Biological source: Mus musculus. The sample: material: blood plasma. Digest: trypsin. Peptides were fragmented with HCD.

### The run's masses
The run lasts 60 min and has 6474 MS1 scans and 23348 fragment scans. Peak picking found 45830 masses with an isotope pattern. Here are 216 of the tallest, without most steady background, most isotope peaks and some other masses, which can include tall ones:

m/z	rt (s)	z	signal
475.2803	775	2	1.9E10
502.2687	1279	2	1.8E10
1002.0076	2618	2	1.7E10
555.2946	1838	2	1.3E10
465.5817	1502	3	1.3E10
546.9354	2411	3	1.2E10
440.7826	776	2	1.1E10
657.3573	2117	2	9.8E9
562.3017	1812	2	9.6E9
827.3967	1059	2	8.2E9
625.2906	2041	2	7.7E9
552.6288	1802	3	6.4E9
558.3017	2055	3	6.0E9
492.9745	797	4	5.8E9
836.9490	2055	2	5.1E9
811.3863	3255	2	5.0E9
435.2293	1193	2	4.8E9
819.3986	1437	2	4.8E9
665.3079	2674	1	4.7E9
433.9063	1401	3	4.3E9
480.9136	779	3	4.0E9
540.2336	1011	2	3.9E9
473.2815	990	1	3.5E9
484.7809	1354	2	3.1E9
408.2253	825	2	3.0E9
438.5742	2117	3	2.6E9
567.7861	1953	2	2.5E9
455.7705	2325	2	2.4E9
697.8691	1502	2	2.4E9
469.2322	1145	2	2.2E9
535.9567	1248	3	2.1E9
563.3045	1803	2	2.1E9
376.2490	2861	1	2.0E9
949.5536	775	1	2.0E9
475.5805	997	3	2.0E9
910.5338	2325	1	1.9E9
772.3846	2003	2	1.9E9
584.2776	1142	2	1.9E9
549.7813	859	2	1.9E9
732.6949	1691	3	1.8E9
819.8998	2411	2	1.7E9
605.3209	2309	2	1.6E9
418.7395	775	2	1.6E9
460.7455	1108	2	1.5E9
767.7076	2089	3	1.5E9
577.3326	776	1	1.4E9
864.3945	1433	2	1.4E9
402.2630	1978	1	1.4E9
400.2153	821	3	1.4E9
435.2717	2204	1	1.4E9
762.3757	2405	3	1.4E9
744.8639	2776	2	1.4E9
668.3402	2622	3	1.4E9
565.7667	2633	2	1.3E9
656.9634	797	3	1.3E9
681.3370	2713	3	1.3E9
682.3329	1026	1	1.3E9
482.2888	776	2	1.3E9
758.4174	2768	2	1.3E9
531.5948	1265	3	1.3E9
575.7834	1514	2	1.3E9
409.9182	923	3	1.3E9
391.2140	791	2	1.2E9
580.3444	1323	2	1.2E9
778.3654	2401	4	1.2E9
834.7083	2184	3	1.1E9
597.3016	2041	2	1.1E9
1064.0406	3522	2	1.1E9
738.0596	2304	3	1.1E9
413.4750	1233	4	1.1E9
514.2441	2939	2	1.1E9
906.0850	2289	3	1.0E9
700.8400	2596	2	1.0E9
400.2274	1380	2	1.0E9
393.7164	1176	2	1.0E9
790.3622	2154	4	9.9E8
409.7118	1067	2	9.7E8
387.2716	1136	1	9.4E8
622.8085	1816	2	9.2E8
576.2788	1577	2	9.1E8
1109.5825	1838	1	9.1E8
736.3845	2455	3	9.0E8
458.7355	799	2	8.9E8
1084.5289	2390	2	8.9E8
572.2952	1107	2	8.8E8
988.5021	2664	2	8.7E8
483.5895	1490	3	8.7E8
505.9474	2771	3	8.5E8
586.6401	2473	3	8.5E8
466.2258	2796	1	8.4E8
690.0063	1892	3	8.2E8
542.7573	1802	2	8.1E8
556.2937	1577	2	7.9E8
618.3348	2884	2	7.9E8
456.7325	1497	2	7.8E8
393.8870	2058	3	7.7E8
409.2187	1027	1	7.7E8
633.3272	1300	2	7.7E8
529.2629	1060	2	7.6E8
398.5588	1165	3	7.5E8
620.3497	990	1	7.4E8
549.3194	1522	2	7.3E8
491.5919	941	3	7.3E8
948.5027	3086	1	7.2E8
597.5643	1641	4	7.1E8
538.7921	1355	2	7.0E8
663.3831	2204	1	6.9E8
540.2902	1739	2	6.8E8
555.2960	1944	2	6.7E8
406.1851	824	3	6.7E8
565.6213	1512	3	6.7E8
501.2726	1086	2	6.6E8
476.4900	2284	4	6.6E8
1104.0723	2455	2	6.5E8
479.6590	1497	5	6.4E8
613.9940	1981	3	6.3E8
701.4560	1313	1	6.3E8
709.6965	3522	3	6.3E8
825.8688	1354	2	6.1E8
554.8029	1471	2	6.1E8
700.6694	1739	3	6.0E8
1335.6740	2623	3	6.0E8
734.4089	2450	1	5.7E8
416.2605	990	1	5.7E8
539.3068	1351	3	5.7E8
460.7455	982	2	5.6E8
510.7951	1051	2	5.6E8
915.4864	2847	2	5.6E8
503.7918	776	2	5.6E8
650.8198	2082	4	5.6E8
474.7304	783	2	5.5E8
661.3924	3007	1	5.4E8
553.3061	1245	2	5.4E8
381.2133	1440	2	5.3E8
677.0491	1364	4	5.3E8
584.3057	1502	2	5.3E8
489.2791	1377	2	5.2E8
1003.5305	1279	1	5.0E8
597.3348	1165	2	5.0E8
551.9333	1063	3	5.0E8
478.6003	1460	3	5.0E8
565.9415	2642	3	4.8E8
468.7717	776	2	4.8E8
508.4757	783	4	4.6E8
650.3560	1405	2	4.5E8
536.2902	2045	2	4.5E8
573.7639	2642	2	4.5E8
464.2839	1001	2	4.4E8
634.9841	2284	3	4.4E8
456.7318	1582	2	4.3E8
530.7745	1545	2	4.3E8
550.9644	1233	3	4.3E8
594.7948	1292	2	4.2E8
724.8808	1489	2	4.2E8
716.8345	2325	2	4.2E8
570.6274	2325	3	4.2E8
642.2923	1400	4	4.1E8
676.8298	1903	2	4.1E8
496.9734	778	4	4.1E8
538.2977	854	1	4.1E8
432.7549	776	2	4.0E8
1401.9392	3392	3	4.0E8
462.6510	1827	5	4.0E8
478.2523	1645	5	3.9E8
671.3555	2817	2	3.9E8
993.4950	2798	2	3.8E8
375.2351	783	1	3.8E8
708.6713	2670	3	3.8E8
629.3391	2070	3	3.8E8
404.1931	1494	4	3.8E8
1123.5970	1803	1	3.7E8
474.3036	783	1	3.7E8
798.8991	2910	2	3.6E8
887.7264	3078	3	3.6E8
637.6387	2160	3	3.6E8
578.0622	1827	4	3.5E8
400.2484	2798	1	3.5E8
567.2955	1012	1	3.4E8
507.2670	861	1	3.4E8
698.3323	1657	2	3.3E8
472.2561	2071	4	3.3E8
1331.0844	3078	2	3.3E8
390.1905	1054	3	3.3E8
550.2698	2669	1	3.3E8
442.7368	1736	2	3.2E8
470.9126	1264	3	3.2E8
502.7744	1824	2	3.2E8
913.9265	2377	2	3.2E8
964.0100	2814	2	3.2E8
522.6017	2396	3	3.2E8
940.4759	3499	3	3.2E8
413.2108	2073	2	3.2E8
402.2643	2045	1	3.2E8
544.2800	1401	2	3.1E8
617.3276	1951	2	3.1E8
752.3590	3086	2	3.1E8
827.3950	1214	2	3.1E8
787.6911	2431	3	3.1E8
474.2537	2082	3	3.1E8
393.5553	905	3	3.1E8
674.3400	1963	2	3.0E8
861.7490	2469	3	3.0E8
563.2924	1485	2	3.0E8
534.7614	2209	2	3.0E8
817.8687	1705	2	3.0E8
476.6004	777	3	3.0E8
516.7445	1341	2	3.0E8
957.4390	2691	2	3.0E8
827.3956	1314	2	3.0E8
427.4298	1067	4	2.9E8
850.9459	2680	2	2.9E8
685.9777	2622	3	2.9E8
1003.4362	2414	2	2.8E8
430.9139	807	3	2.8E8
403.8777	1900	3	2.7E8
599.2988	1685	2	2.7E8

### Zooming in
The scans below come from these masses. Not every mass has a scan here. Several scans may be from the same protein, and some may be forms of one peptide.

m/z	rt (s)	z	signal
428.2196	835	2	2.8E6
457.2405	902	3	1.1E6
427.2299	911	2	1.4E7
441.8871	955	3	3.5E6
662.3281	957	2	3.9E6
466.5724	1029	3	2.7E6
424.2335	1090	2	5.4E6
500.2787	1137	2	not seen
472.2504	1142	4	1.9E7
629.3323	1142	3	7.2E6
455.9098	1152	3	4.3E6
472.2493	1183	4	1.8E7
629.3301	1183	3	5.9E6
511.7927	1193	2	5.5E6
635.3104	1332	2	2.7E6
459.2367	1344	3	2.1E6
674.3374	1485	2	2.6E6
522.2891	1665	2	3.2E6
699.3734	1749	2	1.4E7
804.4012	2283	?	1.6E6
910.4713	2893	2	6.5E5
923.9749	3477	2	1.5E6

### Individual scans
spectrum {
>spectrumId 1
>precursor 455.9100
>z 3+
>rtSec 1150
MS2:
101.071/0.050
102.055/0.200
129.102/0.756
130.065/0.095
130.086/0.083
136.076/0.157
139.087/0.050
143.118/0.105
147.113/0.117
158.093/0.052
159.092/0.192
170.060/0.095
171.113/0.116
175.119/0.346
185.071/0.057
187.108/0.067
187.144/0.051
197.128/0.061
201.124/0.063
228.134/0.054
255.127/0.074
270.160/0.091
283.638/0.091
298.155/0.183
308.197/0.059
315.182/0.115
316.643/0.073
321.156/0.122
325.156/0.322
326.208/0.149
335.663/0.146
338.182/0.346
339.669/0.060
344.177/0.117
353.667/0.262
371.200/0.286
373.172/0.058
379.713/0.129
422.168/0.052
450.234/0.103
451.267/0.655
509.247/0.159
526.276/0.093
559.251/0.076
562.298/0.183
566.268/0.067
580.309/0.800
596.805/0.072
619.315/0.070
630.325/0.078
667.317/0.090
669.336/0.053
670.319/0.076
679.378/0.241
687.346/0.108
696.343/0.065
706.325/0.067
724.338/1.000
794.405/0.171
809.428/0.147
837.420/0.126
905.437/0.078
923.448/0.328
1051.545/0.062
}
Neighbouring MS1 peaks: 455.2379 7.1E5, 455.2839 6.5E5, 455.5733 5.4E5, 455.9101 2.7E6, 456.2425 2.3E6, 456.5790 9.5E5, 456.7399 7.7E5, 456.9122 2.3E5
Leading candidate: KWKEDVELYR
Confidence: confident
Source protein: Apolipoprotein A-I (Apoa1, Q00623)
Explained peaks: 580.309 [y4] | 451.267 [y3] | 175.119 [y1] | 338.182 [y2] | 923.448 [y7] | 679.378 [y5] | 102.055 [immonium E] | 159.092 [immonium W] | 298.155 [b2-NH3] | 562.298 [y4-H2O] | 794.405 [y6] | 136.076 [immonium Y] | 335.663 [b5-NH3++] | 321.156 [y2-NH3] | 344.177 [b5++] | 315.182 [b2] | 687.346 [b5] | 450.234 [prec-NH3+++] | 526.276 [y8++] | 905.437 [y7-H2O] | 559.251 [internal-WKED] | 670.319 [b5-NH3] | 619.315 [y9++] | 1051.545 [y8] | 373.172 [internal-KED] | 669.336 [b5-H2O] | 158.093 [b2++]

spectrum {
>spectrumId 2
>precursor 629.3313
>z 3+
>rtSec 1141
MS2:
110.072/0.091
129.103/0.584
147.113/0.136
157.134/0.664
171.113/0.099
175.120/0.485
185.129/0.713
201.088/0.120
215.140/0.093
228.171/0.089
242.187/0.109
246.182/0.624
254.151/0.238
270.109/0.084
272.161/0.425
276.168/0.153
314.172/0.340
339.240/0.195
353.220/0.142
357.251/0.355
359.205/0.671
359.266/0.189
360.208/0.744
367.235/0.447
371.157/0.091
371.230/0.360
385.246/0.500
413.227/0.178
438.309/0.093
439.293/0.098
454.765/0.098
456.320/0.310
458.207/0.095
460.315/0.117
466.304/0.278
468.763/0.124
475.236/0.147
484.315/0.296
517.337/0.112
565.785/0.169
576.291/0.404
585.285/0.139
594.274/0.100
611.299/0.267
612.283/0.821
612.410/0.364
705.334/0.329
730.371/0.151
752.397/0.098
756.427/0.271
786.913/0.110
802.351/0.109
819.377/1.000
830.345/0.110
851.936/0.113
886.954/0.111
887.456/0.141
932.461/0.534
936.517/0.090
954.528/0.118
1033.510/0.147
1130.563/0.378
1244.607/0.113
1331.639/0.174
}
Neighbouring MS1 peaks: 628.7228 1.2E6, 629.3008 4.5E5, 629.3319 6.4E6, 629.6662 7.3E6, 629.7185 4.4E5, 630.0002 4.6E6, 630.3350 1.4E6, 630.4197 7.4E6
Leading candidate: LAELKSNPTLNEYHTR
Confidence: confident
Source protein: Apolipoprotein A-I (Apoa1, Q00623)
Explained peaks: 819.377 [y6] | 185.129 [b2] | 157.134 [a2] | 932.461 [y7] | 175.120 [y1] | 576.291 [y4] | 1130.563 [y9] | 371.230 [internal-ELK] | 314.172 [b3] | 705.334 [y5] | 756.427 [b7] | 413.227 [y3] | 1331.639 [y11] | 565.785 [y9++] | 276.168 [y2] | 730.371 [y12++] | 1033.510 [y8] | 353.220 [internal-ELK-H2O] | 887.456 [y15++ isotope] | 468.763 [b9-H2O++] | 201.088 [internal-AE] | 954.528 [b9] | 1244.607 [y10] | 886.954 [y15++] | 786.913 [y13++] | 242.187 [internal-LK] | 802.351 [y6-NH3] | 215.140 [internal-TL] | 110.072 [immonium H] | 936.517 [b9-H2O]

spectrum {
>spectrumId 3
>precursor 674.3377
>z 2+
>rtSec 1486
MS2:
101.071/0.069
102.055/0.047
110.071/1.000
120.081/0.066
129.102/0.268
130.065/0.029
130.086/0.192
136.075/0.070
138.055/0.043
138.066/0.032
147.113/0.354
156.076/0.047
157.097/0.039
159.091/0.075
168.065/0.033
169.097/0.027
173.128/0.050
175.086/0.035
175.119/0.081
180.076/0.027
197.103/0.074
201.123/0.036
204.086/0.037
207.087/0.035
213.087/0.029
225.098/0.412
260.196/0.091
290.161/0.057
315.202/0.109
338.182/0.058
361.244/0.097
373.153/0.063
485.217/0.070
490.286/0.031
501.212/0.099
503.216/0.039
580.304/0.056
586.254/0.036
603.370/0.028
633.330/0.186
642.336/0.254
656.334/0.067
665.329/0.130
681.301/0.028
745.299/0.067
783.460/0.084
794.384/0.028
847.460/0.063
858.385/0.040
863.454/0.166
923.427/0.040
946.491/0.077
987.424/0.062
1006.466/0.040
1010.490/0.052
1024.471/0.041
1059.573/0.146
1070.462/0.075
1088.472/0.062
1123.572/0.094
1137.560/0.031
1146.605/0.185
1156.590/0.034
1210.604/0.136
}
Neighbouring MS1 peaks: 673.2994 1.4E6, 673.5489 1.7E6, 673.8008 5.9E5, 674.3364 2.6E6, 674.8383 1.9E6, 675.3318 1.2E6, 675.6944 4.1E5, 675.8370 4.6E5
Leading candidate: HSLM[+15.9949]PM[+31.9898]LETLK
Confidence: probable
Source protein: Apolipoprotein A-I (Apoa1, Q00623)
Explained peaks: 110.071 [immonium H] | 225.098 [b2] | 147.113 [y1] | 129.102 [y1-H2O] | 642.336 [prec-CH4SO++] | 130.086 [y1-NH3] | 1146.605 [y10-CH4SO] | 863.454 [y7] | 1059.573 [y9-CH4SO] | 1210.604 [y10] | 665.329 [prec-H2O++] | 361.244 [y3] | 1123.572 [y9] | 260.196 [y2] | 946.491 [y8-CH4SO] | 1070.462 [b9-H2O] | 197.103 [a2] | 485.217 [b4] | 745.299 [b6] | 373.153 [b6++] | 1088.472 [b9] | 987.424 [b8] | 338.182 [b3] | 1010.490 [y8] | 173.128 [internal-SL-CO] | 102.055 [immonium E] | 1024.471 [b9-CH4SO] | 858.385 [b7] | 923.427 [b8-CH4SO] | 503.216 [internal-PM[+31.9898]LE] | 201.123 [internal-SL] | 207.087 [b2-H2O] | 1137.560 [b10-CH4SO] | 490.286 [y4] | 794.384 [b7-CH4SO] | 603.370 [y5] | 681.301 [b6-CH4SO]

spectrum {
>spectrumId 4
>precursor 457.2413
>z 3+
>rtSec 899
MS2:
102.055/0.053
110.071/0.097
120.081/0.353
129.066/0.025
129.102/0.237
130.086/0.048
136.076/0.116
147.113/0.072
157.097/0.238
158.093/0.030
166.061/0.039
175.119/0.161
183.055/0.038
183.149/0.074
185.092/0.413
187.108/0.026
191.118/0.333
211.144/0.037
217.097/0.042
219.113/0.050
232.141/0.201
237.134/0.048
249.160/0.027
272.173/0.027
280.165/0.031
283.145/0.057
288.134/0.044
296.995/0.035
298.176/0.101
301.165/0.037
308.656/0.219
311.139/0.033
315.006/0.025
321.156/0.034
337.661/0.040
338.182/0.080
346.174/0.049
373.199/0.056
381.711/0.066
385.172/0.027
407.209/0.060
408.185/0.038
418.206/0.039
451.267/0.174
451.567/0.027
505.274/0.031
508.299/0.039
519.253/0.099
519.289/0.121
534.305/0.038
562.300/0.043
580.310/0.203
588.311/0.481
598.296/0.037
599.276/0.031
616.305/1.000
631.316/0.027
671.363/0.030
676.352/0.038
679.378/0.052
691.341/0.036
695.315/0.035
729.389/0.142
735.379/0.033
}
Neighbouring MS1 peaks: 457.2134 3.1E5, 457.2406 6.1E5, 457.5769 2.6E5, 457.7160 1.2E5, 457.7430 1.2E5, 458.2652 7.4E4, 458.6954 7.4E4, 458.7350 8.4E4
Relative to scan 1, the neutral mass is about 3.99 Da heavier. Recurring here: scan 1's y1, y2, y3, y4 and y5. Moved by the same mass, divided by the ion's charge: that scan's b5 to 691.341, b5++ to 346.174.
Leading candidate: KW[+3.9949]KEDVELYR
Confidence: probable
Source protein: Apolipoprotein A-I (Apoa1, Q00623)
Explained peaks: 580.310 [y4] | 451.267 [y3] | 175.119 [y1] | 136.076 [immonium Y] | 338.182 [y2] | 102.055 [immonium E] | 679.378 [y5] | 346.174 [b5++] | 562.300 [y4-H2O] | 337.661 [b5-NH3++] | 301.165 [b2-H2O] | 691.341 [b5] | 321.156 [y2-NH3] | 158.093 [y1-NH3] | 451.567 [prec-NH3+++]

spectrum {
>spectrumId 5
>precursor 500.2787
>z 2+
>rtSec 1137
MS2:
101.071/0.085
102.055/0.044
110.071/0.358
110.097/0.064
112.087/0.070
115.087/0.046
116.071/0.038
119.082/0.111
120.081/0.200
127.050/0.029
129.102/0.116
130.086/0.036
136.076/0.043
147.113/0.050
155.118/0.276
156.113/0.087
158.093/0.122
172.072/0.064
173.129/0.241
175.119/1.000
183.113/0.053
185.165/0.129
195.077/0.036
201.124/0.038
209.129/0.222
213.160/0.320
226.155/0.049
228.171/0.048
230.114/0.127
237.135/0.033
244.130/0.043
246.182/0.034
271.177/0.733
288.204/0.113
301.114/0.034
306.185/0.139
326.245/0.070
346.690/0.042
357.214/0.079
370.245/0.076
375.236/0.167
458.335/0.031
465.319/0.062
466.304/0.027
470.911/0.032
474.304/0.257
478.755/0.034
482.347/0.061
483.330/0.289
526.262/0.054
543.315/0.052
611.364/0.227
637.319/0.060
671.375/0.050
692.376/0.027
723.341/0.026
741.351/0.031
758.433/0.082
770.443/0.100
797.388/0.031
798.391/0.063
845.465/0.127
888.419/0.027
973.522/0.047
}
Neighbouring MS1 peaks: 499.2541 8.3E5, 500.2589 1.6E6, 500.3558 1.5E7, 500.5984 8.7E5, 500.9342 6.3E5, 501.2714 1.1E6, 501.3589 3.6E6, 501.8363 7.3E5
Leading candidate: TQVQSVID[-18.0106]K
Confidence: possible
Source protein: Apolipoprotein A-I (Apoa1, Q00623), if the peptide is right
Explained peaks: 230.114 [b2] | 129.102 [y1-H2O] | 770.443 [y7] | 101.071 [immonium Q] | 357.214 [y3] | 526.262 [b5-H2O] | 543.315 [y5] | 671.375 [y6] | 147.113 [y1] | 244.130 [y2] | 130.086 [y1-NH3]

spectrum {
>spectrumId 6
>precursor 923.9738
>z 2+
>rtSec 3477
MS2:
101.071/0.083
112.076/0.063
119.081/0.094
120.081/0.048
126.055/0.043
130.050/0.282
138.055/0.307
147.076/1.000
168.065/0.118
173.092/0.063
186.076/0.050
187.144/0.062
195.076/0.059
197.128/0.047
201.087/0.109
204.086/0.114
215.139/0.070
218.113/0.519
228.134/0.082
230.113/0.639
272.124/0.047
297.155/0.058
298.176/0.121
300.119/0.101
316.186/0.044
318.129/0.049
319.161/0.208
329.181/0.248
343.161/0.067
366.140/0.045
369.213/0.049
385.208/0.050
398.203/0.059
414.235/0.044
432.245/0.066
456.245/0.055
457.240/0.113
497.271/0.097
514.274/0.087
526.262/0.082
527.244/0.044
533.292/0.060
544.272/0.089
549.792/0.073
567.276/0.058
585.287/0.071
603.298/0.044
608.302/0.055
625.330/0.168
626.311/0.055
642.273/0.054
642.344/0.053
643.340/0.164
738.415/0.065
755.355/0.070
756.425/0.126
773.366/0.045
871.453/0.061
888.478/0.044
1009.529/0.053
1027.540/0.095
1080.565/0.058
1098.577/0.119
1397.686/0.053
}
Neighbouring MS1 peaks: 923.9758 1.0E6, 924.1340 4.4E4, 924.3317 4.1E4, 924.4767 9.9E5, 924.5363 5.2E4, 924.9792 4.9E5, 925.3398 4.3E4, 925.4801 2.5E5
Leading candidate: TQVQSVIDK[+27.9949]ASETLTAQ
Confidence: probable
Source protein: Apolipoprotein A-I (Apoa1, Q00623)
Explained peaks: 147.076 [y1] | 230.113 [b2] | 218.113 [y2] | 130.050 [y1-NH3] | 329.181 [b3] | 319.161 [y3] | 625.330 [b6-H2O] | 643.340 [b6] | 756.425 [b7] | 298.176 [internal-TLT-H2O] | 1098.577 [b10] | 457.240 [b4] | 201.087 [y2-NH3] | 300.119 [internal-SET-H2O] | 1027.540 [b9] | 544.272 [b5] | 514.274 [b9++] | 101.071 [immonium Q] | 526.262 [b5-H2O] | 228.134 [internal-QV] | 549.792 [b10++] | 215.139 [internal-TL] | 343.161 [internal-DK[+27.9949]A] | 432.245 [y4] | 738.415 [b7-H2O] | 173.092 [internal-TA] | 187.144 [internal-TL-CO] | 871.453 [b8] | 533.292 [y5] | 1080.565 [b10-H2O] | 456.245 [internal-IDK[+27.9949]A] | 626.311 [b6-NH3] | 1009.529 [b9-H2O] | 1397.686 [b13-H2O] | 385.208 [internal-IDK[+27.9949]] | 318.129 [internal-SET] | 272.124 [internal-DK[+27.9949]] | 197.128 [internal-TL-H2O] | 414.235 [y4-H2O] | 527.244 [b5-NH3] | 316.186 [internal-TLT]

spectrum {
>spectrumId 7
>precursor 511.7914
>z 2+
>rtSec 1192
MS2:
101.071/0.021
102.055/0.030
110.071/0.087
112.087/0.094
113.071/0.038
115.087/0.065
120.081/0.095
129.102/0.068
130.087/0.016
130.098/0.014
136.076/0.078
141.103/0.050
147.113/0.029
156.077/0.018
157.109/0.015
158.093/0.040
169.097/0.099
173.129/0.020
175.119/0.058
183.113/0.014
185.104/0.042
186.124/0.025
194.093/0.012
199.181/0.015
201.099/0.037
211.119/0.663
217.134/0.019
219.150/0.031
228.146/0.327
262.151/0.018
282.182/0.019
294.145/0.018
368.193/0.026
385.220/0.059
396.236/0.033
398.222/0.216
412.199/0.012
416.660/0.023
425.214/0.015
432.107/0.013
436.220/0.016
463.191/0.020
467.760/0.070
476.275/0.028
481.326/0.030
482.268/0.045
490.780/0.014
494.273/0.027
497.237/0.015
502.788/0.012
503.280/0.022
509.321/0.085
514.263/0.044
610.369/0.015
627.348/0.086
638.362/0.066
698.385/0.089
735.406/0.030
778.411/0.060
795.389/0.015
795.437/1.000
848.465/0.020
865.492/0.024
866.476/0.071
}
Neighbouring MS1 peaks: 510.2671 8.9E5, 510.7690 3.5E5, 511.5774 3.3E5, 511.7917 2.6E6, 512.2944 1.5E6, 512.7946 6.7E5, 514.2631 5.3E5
Leading candidate: ARPALED[-18.0106]LR
Confidence: probable
Source protein: Apolipoprotein A-I (Apoa1, Q00623)
Explained peaks: 795.437 [y7] | 211.119 [b2-NH3] | 228.146 [b2] | 398.222 [y7++] | 169.097 [internal-PA] | 112.087 [immonium R-NH3] | 698.385 [y6] | 627.348 [y5] | 509.321 [b5] | 467.760 [y8-NH3++] | 638.362 [b6] | 778.411 [y7-NH3] | 385.220 [y3] | 175.119 [y1] | 141.103 [internal-PA-CO] | 514.263 [y4] | 158.093 [y1-NH3] | 396.236 [b4] | 102.055 [immonium E] | 481.326 [a5] | 476.275 [y8++] | 368.193 [b7++] | 503.280 [prec-NH3++] | 848.465 [b8] | 282.182 [internal-PAL] | 610.369 [a6] | 497.237 [y4-NH3] | 157.109 [y1-H2O] | 502.788 [prec-H2O++]

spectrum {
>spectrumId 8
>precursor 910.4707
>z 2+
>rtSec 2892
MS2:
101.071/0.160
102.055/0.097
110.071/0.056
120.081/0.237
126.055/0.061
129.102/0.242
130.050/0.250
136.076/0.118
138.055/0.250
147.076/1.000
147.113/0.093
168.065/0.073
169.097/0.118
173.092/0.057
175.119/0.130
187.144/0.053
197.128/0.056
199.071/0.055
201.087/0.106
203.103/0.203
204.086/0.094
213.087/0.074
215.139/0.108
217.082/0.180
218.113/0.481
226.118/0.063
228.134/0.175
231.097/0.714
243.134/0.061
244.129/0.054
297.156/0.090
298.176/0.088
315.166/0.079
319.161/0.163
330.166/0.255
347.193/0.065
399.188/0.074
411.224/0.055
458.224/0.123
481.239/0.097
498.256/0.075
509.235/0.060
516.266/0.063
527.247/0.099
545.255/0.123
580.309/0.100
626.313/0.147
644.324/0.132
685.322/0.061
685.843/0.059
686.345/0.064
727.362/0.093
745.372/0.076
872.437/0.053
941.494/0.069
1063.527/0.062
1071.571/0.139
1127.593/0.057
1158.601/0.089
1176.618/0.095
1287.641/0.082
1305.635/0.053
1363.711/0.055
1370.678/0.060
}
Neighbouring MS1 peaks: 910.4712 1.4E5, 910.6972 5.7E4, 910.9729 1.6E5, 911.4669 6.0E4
Relative to scan 6, the neutral mass is about 27.01 Da lighter. Recurring here: scan 6's y1, y2 and y3. Moved by the same mass: scan 6's b10 to 1071.571.
Leading candidate: TQ[+0.9840]VQSVIDKASETLTAQ
Confidence: confident
Source protein: Apolipoprotein A-I (Apoa1, Q00623)
Explained peaks: 147.076 [y1] | 231.097 [b2] | 218.113 [y2] | 330.166 [b3] | 130.050 [y1-NH3] | 203.103 [a2] | 217.082 [internal-SE] | 228.134 [internal-VQ] | 319.161 [y3] | 101.071 [immonium Q] | 626.313 [b6-H2O] | 1071.571 [b10] | 644.324 [b6] | 545.255 [b5] | 458.224 [b4] | 215.139 [internal-TL] | 201.087 [y2-NH3] | 527.247 [b5-H2O] | 102.055 [immonium E] | 1176.618 [y11] | 297.156 [internal-VQS-H2O] | 1158.601 [b11] | 1287.641 [b12] | 315.166 [internal-VQS] | 213.087 [b2-H2O] | 686.345 [b13-H2O++ isotope] | 516.266 [y5-NH3] | 1063.527 [y10] | 1370.678 [b13-H2O] | 685.843 [b13-H2O++] | 173.092 [internal-TA] | 197.128 [internal-TL-H2O] | 199.071 [internal-SE-H2O] | 244.129 [internal-DK] | 187.144 [internal-TL-CO] | 872.437 [b8]

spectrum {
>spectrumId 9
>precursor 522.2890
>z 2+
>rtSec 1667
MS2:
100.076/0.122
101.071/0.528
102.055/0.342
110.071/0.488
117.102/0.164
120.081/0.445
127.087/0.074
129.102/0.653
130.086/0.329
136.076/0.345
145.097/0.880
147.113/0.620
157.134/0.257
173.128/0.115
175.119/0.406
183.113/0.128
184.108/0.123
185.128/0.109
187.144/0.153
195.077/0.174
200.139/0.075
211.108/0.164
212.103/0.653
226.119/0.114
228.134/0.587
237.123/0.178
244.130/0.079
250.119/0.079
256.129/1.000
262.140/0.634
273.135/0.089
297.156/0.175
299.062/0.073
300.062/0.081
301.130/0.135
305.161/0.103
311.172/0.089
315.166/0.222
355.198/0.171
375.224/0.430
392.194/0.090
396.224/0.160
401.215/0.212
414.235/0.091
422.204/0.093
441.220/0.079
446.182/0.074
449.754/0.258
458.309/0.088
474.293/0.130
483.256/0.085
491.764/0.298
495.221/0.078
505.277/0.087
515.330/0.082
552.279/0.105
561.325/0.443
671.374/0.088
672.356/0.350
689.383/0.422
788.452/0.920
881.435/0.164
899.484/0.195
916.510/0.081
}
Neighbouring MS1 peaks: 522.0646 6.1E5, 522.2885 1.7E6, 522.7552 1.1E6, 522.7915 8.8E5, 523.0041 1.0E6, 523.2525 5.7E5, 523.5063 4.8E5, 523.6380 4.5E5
Leading candidate: [+26.0157]-TQVQSVIDK
Confidence: probable
Source protein: Apolipoprotein A-I (Apoa1, Q00623)
Explained peaks: 256.129 [b2] | 788.452 [y7] | 129.102 [y1-H2O] | 262.140 [y2] | 147.113 [y1] | 228.134 [a2] | 101.071 [immonium Q] | 561.325 [y5] | 375.224 [y3] | 689.383 [y6] | 672.356 [y6-NH3] | 130.086 [y1-NH3] | 449.754 [y8-H2O++] | 315.166 [internal-VQS] | 899.484 [y8-NH3] | 297.156 [internal-VQS-H2O] | 355.198 [b3] | 474.293 [y4] | 100.076 [a1] | 552.279 [b5-H2O] | 414.235 [internal-VQSV] | 671.374 [y6-H2O] | 483.256 [b4] | 916.510 [y8] | 244.130 [y2-H2O]

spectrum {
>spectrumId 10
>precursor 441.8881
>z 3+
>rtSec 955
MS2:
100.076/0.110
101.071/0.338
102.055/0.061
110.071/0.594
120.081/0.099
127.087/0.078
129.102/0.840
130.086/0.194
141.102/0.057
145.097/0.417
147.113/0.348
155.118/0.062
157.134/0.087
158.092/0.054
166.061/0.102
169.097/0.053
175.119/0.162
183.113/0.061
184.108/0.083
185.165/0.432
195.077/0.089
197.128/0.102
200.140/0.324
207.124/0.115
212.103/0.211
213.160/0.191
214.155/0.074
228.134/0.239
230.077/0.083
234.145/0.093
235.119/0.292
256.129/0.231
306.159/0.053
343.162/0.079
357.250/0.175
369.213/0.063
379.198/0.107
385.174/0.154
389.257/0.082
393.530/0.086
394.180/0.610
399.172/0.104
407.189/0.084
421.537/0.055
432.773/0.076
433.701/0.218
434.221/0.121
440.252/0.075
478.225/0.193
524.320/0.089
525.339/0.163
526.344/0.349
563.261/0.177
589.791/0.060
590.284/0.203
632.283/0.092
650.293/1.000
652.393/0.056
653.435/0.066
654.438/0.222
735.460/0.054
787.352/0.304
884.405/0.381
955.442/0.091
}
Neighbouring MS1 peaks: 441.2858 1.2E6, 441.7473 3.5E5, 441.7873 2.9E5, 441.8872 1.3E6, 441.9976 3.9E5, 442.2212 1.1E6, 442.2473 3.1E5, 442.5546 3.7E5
Leading candidate: [+26.0157]-TQLAPHSEQMR
Confidence: probable
Source protein: Apolipoprotein A-I (Apoa1, Q00623)
Explained peaks: 650.293 [y5] | 394.180 [y6++] | 110.071 [immonium H] | 884.405 [y7] | 101.071 [immonium Q] | 787.352 [y6] | 235.119 [internal-PH] | 228.134 [a2] | 256.129 [b2] | 433.701 [y7-H2O++] | 590.284 [y10-NH3++] | 478.225 [y8++] | 563.261 [y4] | 175.119 [y1] | 385.174 [y6-H2O++] | 434.221 [y3] | 207.124 [internal-PH-CO] | 100.076 [a1] | 632.283 [y5-H2O] | 955.442 [y8] | 440.252 [b4] | 369.213 [b3] | 102.055 [immonium E] | 589.791 [y10-H2O++] | 141.102 [internal-AP-CO] | 158.092 [y1-NH3] | 169.097 [internal-AP] | 306.159 [y2]

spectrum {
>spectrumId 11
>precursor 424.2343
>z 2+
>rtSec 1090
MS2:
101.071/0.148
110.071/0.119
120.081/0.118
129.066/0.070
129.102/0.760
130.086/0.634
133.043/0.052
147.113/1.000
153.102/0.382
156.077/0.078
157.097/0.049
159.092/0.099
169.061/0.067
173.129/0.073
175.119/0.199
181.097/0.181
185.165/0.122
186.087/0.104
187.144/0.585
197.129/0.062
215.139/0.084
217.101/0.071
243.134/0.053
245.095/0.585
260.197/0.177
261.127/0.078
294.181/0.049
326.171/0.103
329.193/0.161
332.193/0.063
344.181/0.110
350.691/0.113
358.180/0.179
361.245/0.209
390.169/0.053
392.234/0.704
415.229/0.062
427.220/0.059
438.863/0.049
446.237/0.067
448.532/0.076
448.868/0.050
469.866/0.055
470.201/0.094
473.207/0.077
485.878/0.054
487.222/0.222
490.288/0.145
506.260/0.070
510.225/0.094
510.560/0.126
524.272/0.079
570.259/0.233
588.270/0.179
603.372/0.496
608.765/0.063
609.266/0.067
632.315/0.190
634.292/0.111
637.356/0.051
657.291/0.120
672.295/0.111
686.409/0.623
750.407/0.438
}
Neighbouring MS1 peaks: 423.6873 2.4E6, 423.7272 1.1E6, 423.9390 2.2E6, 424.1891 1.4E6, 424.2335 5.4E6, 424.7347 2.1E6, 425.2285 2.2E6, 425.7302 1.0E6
Against scan 3, this peptide measures about 500.21 Da lighter. The peaks in common include scan 3's y1, y2, y3, y4 and y5. Shifted by that mass: that scan's b6 to 245.095 (b2 here), b7 to 358.180 (b3 here), b8 to 487.222 (b4 here), b9 to 588.270 (b5 here).
Leading candidate: PM[+15.9949]LETLK
Confidence: confident
Source protein: Apolipoprotein A-I (Apoa1, Q00623)
Explained peaks: 147.113 [y1] | 129.102 [y1-H2O] | 392.234 [prec-CH4SO++] | 130.086 [y1-NH3] | 686.409 [y6-CH4SO] | 245.095 [b2] | 603.372 [y5] | 750.407 [y6] | 570.259 [b5-H2O] | 487.222 [b4] | 361.245 [y3] | 181.097 [b2-CH4SO] | 588.270 [b5] | 358.180 [b3] | 260.197 [y2] | 490.288 [y4] | 344.181 [internal-LET] | 326.171 [internal-LET-H2O] | 524.272 [b5-CH4SO] | 217.101 [a2] | 415.229 [prec-H2O++] | 390.169 [internal-M[+15.9949]LE] | 637.356 [b6-CH4SO] | 294.181 [b3-CH4SO]

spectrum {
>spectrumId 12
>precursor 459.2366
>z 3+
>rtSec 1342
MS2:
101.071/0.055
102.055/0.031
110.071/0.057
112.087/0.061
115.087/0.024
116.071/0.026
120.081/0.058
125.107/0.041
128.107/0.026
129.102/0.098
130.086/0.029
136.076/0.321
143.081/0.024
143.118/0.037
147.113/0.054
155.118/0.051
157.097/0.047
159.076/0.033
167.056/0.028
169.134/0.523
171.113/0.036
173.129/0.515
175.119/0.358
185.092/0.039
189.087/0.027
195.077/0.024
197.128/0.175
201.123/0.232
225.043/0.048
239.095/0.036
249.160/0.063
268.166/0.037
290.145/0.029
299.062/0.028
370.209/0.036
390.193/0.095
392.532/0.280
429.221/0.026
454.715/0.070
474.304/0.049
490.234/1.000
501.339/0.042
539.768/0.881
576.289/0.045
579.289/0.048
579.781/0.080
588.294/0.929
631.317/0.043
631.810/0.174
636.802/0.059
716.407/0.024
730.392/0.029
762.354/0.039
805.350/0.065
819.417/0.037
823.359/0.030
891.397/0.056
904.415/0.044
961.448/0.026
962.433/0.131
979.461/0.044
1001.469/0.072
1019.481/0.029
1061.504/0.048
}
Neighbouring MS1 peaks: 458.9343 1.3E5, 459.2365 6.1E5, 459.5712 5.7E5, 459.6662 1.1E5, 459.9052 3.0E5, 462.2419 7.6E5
Leading candidate: LSPVAEE[+57.0215]FRDR
Confidence: likely
Source protein: Apolipoprotein A-I (Apoa1, Q00623), if the peptide is right
Explained peaks: 490.234 [y7++] | 588.294 [y9++] | 539.768 [y8++] | 169.134 [internal-PV-CO] | 173.129 [a2] | 175.119 [y1] | 392.532 [y9+++] | 201.123 [b2] | 197.128 [internal-PV] | 631.810 [y10++] | 962.433 [y7-NH3] | 390.193 [y5++] | 579.781 [y9-NH3++] | 454.715 [y6++] | 112.087 [immonium R-NH3] | 120.081 [immonium F] | 891.397 [y6-NH3] | 579.289 [y9-H2O++] | 1061.504 [y8-NH3] | 157.097 [internal-SP-CO] | 576.289 [y4-NH3] | 979.461 [y7] | 185.092 [internal-SP] | 762.354 [y5-NH3] | 268.166 [internal-PVA] | 143.118 [internal-VA-CO] | 171.113 [internal-VA] | 102.055 [immonium E] | 290.145 [y2] | 429.221 [y3-NH3] | 961.448 [y7-H2O]

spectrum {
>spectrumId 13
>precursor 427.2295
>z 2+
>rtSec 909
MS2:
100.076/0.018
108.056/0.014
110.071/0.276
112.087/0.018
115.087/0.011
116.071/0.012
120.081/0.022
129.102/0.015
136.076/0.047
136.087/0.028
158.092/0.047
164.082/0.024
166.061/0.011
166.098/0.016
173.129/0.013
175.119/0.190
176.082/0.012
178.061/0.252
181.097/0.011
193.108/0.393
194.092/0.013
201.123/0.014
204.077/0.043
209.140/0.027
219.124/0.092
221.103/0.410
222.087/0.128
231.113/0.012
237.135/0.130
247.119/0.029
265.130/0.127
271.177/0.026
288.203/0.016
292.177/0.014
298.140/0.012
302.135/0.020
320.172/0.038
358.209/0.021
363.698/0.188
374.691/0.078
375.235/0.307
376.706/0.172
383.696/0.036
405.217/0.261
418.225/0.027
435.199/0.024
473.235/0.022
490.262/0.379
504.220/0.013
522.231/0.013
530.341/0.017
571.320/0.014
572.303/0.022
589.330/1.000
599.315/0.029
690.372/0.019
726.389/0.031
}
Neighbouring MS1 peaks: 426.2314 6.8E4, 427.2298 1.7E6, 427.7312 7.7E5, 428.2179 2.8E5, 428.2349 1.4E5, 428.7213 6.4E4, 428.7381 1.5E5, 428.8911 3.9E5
Leading candidate: [+26.0157]-THVDSLR
Confidence: probable
Source protein: Apolipoprotein A-I (Apoa1, Q00623)
Explained peaks: 589.330 [y5] | 490.262 [y4] | 375.235 [y3] | 110.071 [immonium H] | 175.119 [y1] | 363.698 [y6++] | 237.135 [a2] | 265.130 [b2] | 158.092 [y1-NH3] | 726.389 [y6] | 247.119 [b2-H2O] | 418.225 [prec-H2O++] | 271.177 [y2-NH3] | 473.235 [y4-NH3] | 572.303 [y5-NH3] | 358.209 [y3-NH3] | 302.135 [internal-VDS] | 112.087 [immonium R-NH3] | 100.076 [a1] | 288.203 [y2] | 201.123 [internal-SL] | 571.320 [y5-H2O] | 173.129 [internal-SL-CO] | 231.113 [b4-H2O++]

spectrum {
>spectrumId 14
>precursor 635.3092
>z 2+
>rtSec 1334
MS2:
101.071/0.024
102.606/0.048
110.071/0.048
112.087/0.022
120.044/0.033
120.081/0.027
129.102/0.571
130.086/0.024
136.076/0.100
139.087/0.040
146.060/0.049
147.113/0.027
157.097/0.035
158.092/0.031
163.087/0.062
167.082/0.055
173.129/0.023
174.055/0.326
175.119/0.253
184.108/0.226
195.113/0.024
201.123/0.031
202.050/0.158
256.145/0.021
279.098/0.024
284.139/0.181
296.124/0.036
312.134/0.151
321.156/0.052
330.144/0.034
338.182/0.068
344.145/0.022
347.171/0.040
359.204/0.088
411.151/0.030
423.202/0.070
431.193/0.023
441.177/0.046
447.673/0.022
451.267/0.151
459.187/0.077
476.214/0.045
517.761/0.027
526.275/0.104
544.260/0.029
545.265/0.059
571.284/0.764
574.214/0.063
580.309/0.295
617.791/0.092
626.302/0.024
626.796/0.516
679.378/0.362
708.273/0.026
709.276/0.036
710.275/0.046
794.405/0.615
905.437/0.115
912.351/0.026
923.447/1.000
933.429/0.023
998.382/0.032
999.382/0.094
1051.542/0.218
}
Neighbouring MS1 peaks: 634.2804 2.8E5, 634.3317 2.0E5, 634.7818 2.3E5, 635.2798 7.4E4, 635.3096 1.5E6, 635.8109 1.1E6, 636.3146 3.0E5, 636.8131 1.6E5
Compared with scan 1, this peptide measures about 96.10 Da lighter. Shared peaks include scan 1's y2, y3, y4, y5, y6, y7, y8 and y8++. Moved by the same mass, divided by the ion's charge: that scan's b5++ to 296.124 (b4++ here).
Leading candidate: W[+31.9898]KEDVELYR
Confidence: probable
Source protein: Apolipoprotein A-I (Apoa1, Q00623)
Explained peaks: 923.447 [y7] | 794.405 [y6] | 626.796 [prec-NH3++] | 679.378 [y5] | 580.309 [y4] | 175.119 [y1] | 1051.542 [y8] | 451.267 [y3] | 905.437 [y7-H2O] | 526.275 [y8++] | 136.076 [immonium Y] | 459.187 [b3-NH3] | 338.182 [y2] | 574.214 [b4-NH3] | 321.156 [y2-NH3] | 476.214 [b3] | 347.171 [b2] | 296.124 [b4++] | 330.144 [b2-NH3] | 158.092 [y1-NH3] | 517.761 [y8-NH3++] | 626.302 [prec-H2O++] | 112.087 [immonium R-NH3] | 344.145 [internal-EDV]

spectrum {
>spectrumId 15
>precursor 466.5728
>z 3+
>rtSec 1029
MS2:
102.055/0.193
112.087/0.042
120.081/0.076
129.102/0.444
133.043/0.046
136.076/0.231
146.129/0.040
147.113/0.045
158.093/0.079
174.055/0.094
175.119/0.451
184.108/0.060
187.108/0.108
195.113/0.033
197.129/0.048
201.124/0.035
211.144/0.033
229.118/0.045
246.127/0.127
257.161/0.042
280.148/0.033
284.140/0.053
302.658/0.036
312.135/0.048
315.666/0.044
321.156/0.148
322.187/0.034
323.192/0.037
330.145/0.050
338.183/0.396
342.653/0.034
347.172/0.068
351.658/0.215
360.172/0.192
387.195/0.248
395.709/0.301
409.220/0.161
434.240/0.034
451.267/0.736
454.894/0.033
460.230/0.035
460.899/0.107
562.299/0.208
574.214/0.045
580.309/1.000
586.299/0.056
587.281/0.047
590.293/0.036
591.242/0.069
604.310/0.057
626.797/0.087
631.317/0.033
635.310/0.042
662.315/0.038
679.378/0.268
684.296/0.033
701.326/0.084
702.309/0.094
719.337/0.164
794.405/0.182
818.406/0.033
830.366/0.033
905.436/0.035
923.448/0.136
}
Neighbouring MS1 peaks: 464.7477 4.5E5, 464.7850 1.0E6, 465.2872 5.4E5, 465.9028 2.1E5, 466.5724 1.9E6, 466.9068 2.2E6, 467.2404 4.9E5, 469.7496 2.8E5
Relative to scan 1, this peptide measures about 31.99 Da heavier. The peaks in common include that scan's y1, y2, y3, y4, y5, y6 and y7. Moved by the same mass, divided by the ion's charge: that scan's b2 to 347.172, b5 to 719.337, b5++ to 360.172, y9++ to 635.310.
Leading candidate: KW[+31.9898]KEDVELYR
Confidence: probable
Source protein: Apolipoprotein A-I (Apoa1, Q00623)
Explained peaks: 580.309 [y4] | 451.267 [y3] | 175.119 [y1] | 338.183 [y2] | 679.378 [y5] | 136.076 [immonium Y] | 351.658 [b5-NH3++] | 562.299 [y4-H2O] | 102.055 [immonium E] | 360.172 [b5++] | 794.405 [y6] | 719.337 [b5] | 321.156 [y2-NH3] | 923.448 [y7] | 460.899 [prec-NH3+++] | 702.309 [b5-NH3] | 626.797 [y9-NH3++] | 701.326 [b5-H2O] | 158.093 [y1-NH3] | 591.242 [internal-W[+31.9898]KED] | 347.172 [b2] | 604.310 [b4] | 586.299 [b4-H2O] | 330.145 [b2-NH3] | 587.281 [b4-NH3] | 229.118 [internal-VE] | 635.310 [y9++] | 112.087 [immonium R-NH3] | 302.658 [b4++] | 201.124 [internal-VE-CO] | 905.436 [y7-H2O] | 434.240 [y3-NH3] | 818.406 [b6]

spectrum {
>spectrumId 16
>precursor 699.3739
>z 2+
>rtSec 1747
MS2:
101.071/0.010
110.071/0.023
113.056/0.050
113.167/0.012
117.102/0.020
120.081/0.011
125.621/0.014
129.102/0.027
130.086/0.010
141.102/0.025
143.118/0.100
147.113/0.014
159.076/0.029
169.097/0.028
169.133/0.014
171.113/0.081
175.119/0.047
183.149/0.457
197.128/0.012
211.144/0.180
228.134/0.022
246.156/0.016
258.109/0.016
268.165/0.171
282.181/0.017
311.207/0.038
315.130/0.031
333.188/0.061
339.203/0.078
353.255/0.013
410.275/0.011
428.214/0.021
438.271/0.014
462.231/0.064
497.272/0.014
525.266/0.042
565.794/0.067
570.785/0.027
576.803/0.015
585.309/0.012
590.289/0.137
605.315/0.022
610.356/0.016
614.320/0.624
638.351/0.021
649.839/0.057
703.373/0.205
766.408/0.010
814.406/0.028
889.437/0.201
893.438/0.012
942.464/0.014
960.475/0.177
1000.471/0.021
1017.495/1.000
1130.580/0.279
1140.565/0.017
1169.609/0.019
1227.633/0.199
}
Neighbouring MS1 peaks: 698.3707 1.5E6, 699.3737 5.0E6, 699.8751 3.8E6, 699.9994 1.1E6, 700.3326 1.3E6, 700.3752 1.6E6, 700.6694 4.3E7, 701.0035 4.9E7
Leading candidate: VAPLGAE[+57.0215]LQESAR
Confidence: likely
Source protein: Apolipoprotein A-I (Apoa1, Q00623), if the peptide is right
Explained peaks: 1017.495 [y9] | 614.320 [y11++] | 183.149 [internal-PL-CO] | 1130.580 [y10] | 703.373 [y6] | 889.437 [y7] | 1227.633 [y11] | 211.144 [internal-PL] | 960.475 [y8] | 268.165 [b3] | 590.289 [y5] | 143.118 [a2] | 171.113 [b2] | 339.203 [internal-APLG] | 565.794 [y10++] | 462.231 [y4] | 333.188 [y3] | 649.839 [y12++] | 175.119 [y1] | 525.266 [internal-PLGAE[+57.0215]] | 315.130 [internal-GAE[+57.0215]] | 159.076 [internal-SA] | 169.097 [internal-AP] | 141.102 [internal-AP-CO] | 605.315 [y11-H2O++] | 638.351 [internal-PLGAE[+57.0215]L] | 1000.471 [y9-NH3] | 428.214 [internal-E[+57.0215]LQ] | 282.181 [internal-APL] | 258.109 [internal-AE[+57.0215]] | 246.156 [y2] | 942.464 [y8-H2O] | 438.271 [b5] | 410.275 [a5] | 101.071 [immonium Q]

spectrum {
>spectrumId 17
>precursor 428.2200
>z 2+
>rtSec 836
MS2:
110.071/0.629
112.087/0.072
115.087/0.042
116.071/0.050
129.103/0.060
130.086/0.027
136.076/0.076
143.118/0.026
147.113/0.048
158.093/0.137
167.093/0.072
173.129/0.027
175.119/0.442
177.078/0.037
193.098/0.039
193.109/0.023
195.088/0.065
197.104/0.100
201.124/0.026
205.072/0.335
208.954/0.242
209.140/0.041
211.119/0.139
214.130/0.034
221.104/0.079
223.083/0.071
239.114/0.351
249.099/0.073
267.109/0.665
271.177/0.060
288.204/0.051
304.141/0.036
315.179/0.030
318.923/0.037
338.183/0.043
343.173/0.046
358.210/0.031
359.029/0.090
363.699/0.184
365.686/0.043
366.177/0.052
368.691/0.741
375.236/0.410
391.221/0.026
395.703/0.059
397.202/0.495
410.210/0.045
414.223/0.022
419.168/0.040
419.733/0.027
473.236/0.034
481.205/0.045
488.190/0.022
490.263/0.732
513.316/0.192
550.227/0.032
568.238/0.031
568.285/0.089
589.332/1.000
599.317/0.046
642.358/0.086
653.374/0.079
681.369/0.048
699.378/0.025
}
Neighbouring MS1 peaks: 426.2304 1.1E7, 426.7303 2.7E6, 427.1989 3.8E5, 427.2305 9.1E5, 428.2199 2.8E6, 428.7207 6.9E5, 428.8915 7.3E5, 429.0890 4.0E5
Compared with scan 13, the neutral mass is about 1.98 Da heavier. The peaks in common include that scan's y1, y2, y3, y4, y5 and y6++. Moved by the same mass: scan 13's b2 to 267.109.
Leading candidate: [+27.9949]-THVDSLR
Confidence: probable
Source protein: Apolipoprotein A-I (Apoa1, Q00623)
Explained peaks: 589.332 [y5] | 490.263 [y4] | 267.109 [b2] | 110.071 [immonium H] | 175.119 [y1] | 375.236 [y3] | 239.114 [a2] | 363.699 [y6++] | 158.093 [y1-NH3] | 249.099 [b2-H2O] | 112.087 [immonium R-NH3] | 271.177 [y2-NH3] | 366.177 [b3] | 288.204 [y2] | 481.205 [b4] | 338.183 [a3] | 473.236 [y4-NH3] | 550.227 [b5-H2O] | 358.210 [y3-NH3] | 568.238 [b5] | 173.129 [internal-SL-CO] | 201.124 [internal-SL]

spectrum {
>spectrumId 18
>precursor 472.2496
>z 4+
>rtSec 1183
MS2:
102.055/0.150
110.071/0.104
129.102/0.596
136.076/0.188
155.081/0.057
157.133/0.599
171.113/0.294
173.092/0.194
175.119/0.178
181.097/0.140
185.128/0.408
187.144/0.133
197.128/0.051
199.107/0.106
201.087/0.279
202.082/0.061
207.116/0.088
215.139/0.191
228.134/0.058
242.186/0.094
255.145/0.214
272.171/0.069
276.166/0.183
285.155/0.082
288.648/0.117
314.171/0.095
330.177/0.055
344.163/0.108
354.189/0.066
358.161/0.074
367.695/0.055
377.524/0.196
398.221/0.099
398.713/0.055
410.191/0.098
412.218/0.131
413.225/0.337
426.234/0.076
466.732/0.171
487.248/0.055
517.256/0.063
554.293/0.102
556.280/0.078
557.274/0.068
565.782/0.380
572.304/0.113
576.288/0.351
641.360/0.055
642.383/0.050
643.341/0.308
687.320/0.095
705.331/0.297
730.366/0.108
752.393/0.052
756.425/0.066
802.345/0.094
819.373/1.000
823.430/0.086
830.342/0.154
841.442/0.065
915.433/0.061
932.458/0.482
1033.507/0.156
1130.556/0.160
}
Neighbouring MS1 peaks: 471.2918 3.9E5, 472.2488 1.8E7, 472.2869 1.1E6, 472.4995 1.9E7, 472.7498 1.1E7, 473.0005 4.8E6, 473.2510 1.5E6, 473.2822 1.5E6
The same neutral mass as scan 2, in a different charge state. The peaks in common include scan 2's y4, y5, y6, y7, y8, y9, y9++ and y12++.
Leading candidate: LAELKSNPTLNEYHTR
Confidence: confident
Source protein: Apolipoprotein A-I (Apoa1, Q00623)
Explained peaks: 819.373 [y6] | 157.133 [a2] | 932.458 [y7] | 185.128 [b2] | 565.782 [y9++] | 576.288 [y4] | 413.225 [y3] | 705.331 [y5] | 171.113 [internal-PT-CO] | 201.087 [internal-AE] | 377.524 [y9+++] | 173.092 [internal-AE-CO] | 215.139 [internal-TL] | 136.076 [immonium Y] | 276.166 [y2] | 175.119 [y1] | 466.732 [y7++] | 1130.556 [y9] | 1033.507 [y8] | 102.055 [immonium E] | 181.097 [internal-PT-H2O] | 187.144 [internal-TL-CO] | 288.648 [y4++] | 730.366 [y12++] | 344.163 [y5-H2O++] | 199.107 [internal-PT] | 110.071 [immonium H] | 410.191 [y6++] | 314.171 [b3] | 687.320 [y5-H2O] | 242.186 [internal-LK] | 802.345 [y6-NH3] | 207.116 [y3++] | 426.234 [internal-NPTL] | 557.274 [y9-NH3++] | 756.425 [b7] | 517.256 [y8++] | 915.433 [y7-NH3] | 202.082 [internal-SN] | 228.134 [internal-LN] | 330.177 [internal-KSN] | 487.248 [y12+++] | 197.128 [internal-TL-H2O] | 642.383 [b6]

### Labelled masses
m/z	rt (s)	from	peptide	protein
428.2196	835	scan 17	[+27.9949]-THVDSLR	Apoa1
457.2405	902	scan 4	KW[+3.9949]KEDVELYR	Apoa1
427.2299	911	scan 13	[+26.0157]-THVDSLR	Apoa1
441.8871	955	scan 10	[+26.0157]-TQLAPHSEQMR	Apoa1
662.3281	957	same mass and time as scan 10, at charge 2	[+26.0157]-TQLAPHSEQMR	Apoa1
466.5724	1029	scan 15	KW[+31.9898]KEDVELYR	Apoa1
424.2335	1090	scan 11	PM[+15.9949]LETLK	Apoa1
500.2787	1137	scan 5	TQVQSVID[-18.0106]K (only a guess)	Apoa1, if the peptide is right
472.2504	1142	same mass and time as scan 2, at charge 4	LAELKSNPTLNEYHTR	Apoa1
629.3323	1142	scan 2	LAELKSNPTLNEYHTR	Apoa1
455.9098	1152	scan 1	KWKEDVELYR	Apoa1
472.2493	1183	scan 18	LAELKSNPTLNEYHTR	Apoa1
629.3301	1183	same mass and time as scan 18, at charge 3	LAELKSNPTLNEYHTR	Apoa1
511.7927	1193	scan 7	ARPALED[-18.0106]LR	Apoa1
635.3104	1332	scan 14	W[+31.9898]KEDVELYR	Apoa1
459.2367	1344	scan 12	LSPVAEE[+57.0215]FRDR (uncertain)	Apoa1, if the peptide is right
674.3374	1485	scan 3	HSLM[+15.9949]PM[+31.9898]LETLK	Apoa1
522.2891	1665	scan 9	[+26.0157]-TQVQSVIDK	Apoa1
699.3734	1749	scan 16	VAPLGAE[+57.0215]LQESAR (uncertain)	Apoa1, if the peptide is right
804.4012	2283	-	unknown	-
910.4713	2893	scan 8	TQ[+0.9840]VQSVIDKASETLTAQ	Apoa1
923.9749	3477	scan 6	TQVQSVIDK[+27.9949]ASETLTAQ	Apoa1

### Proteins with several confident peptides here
- Scans 1, 2, 3, 4, 6, 7, 8, 9, 10, 11, 13, 14, 15, 17 and 18: 10 peptides of Apolipoprotein A-I (Apoa1, Q00623). These scans cover residues 130-139, 177-194, 201-216 and 228-264 of its 264 residues. Scans 5, 12 and 16 may belong here too.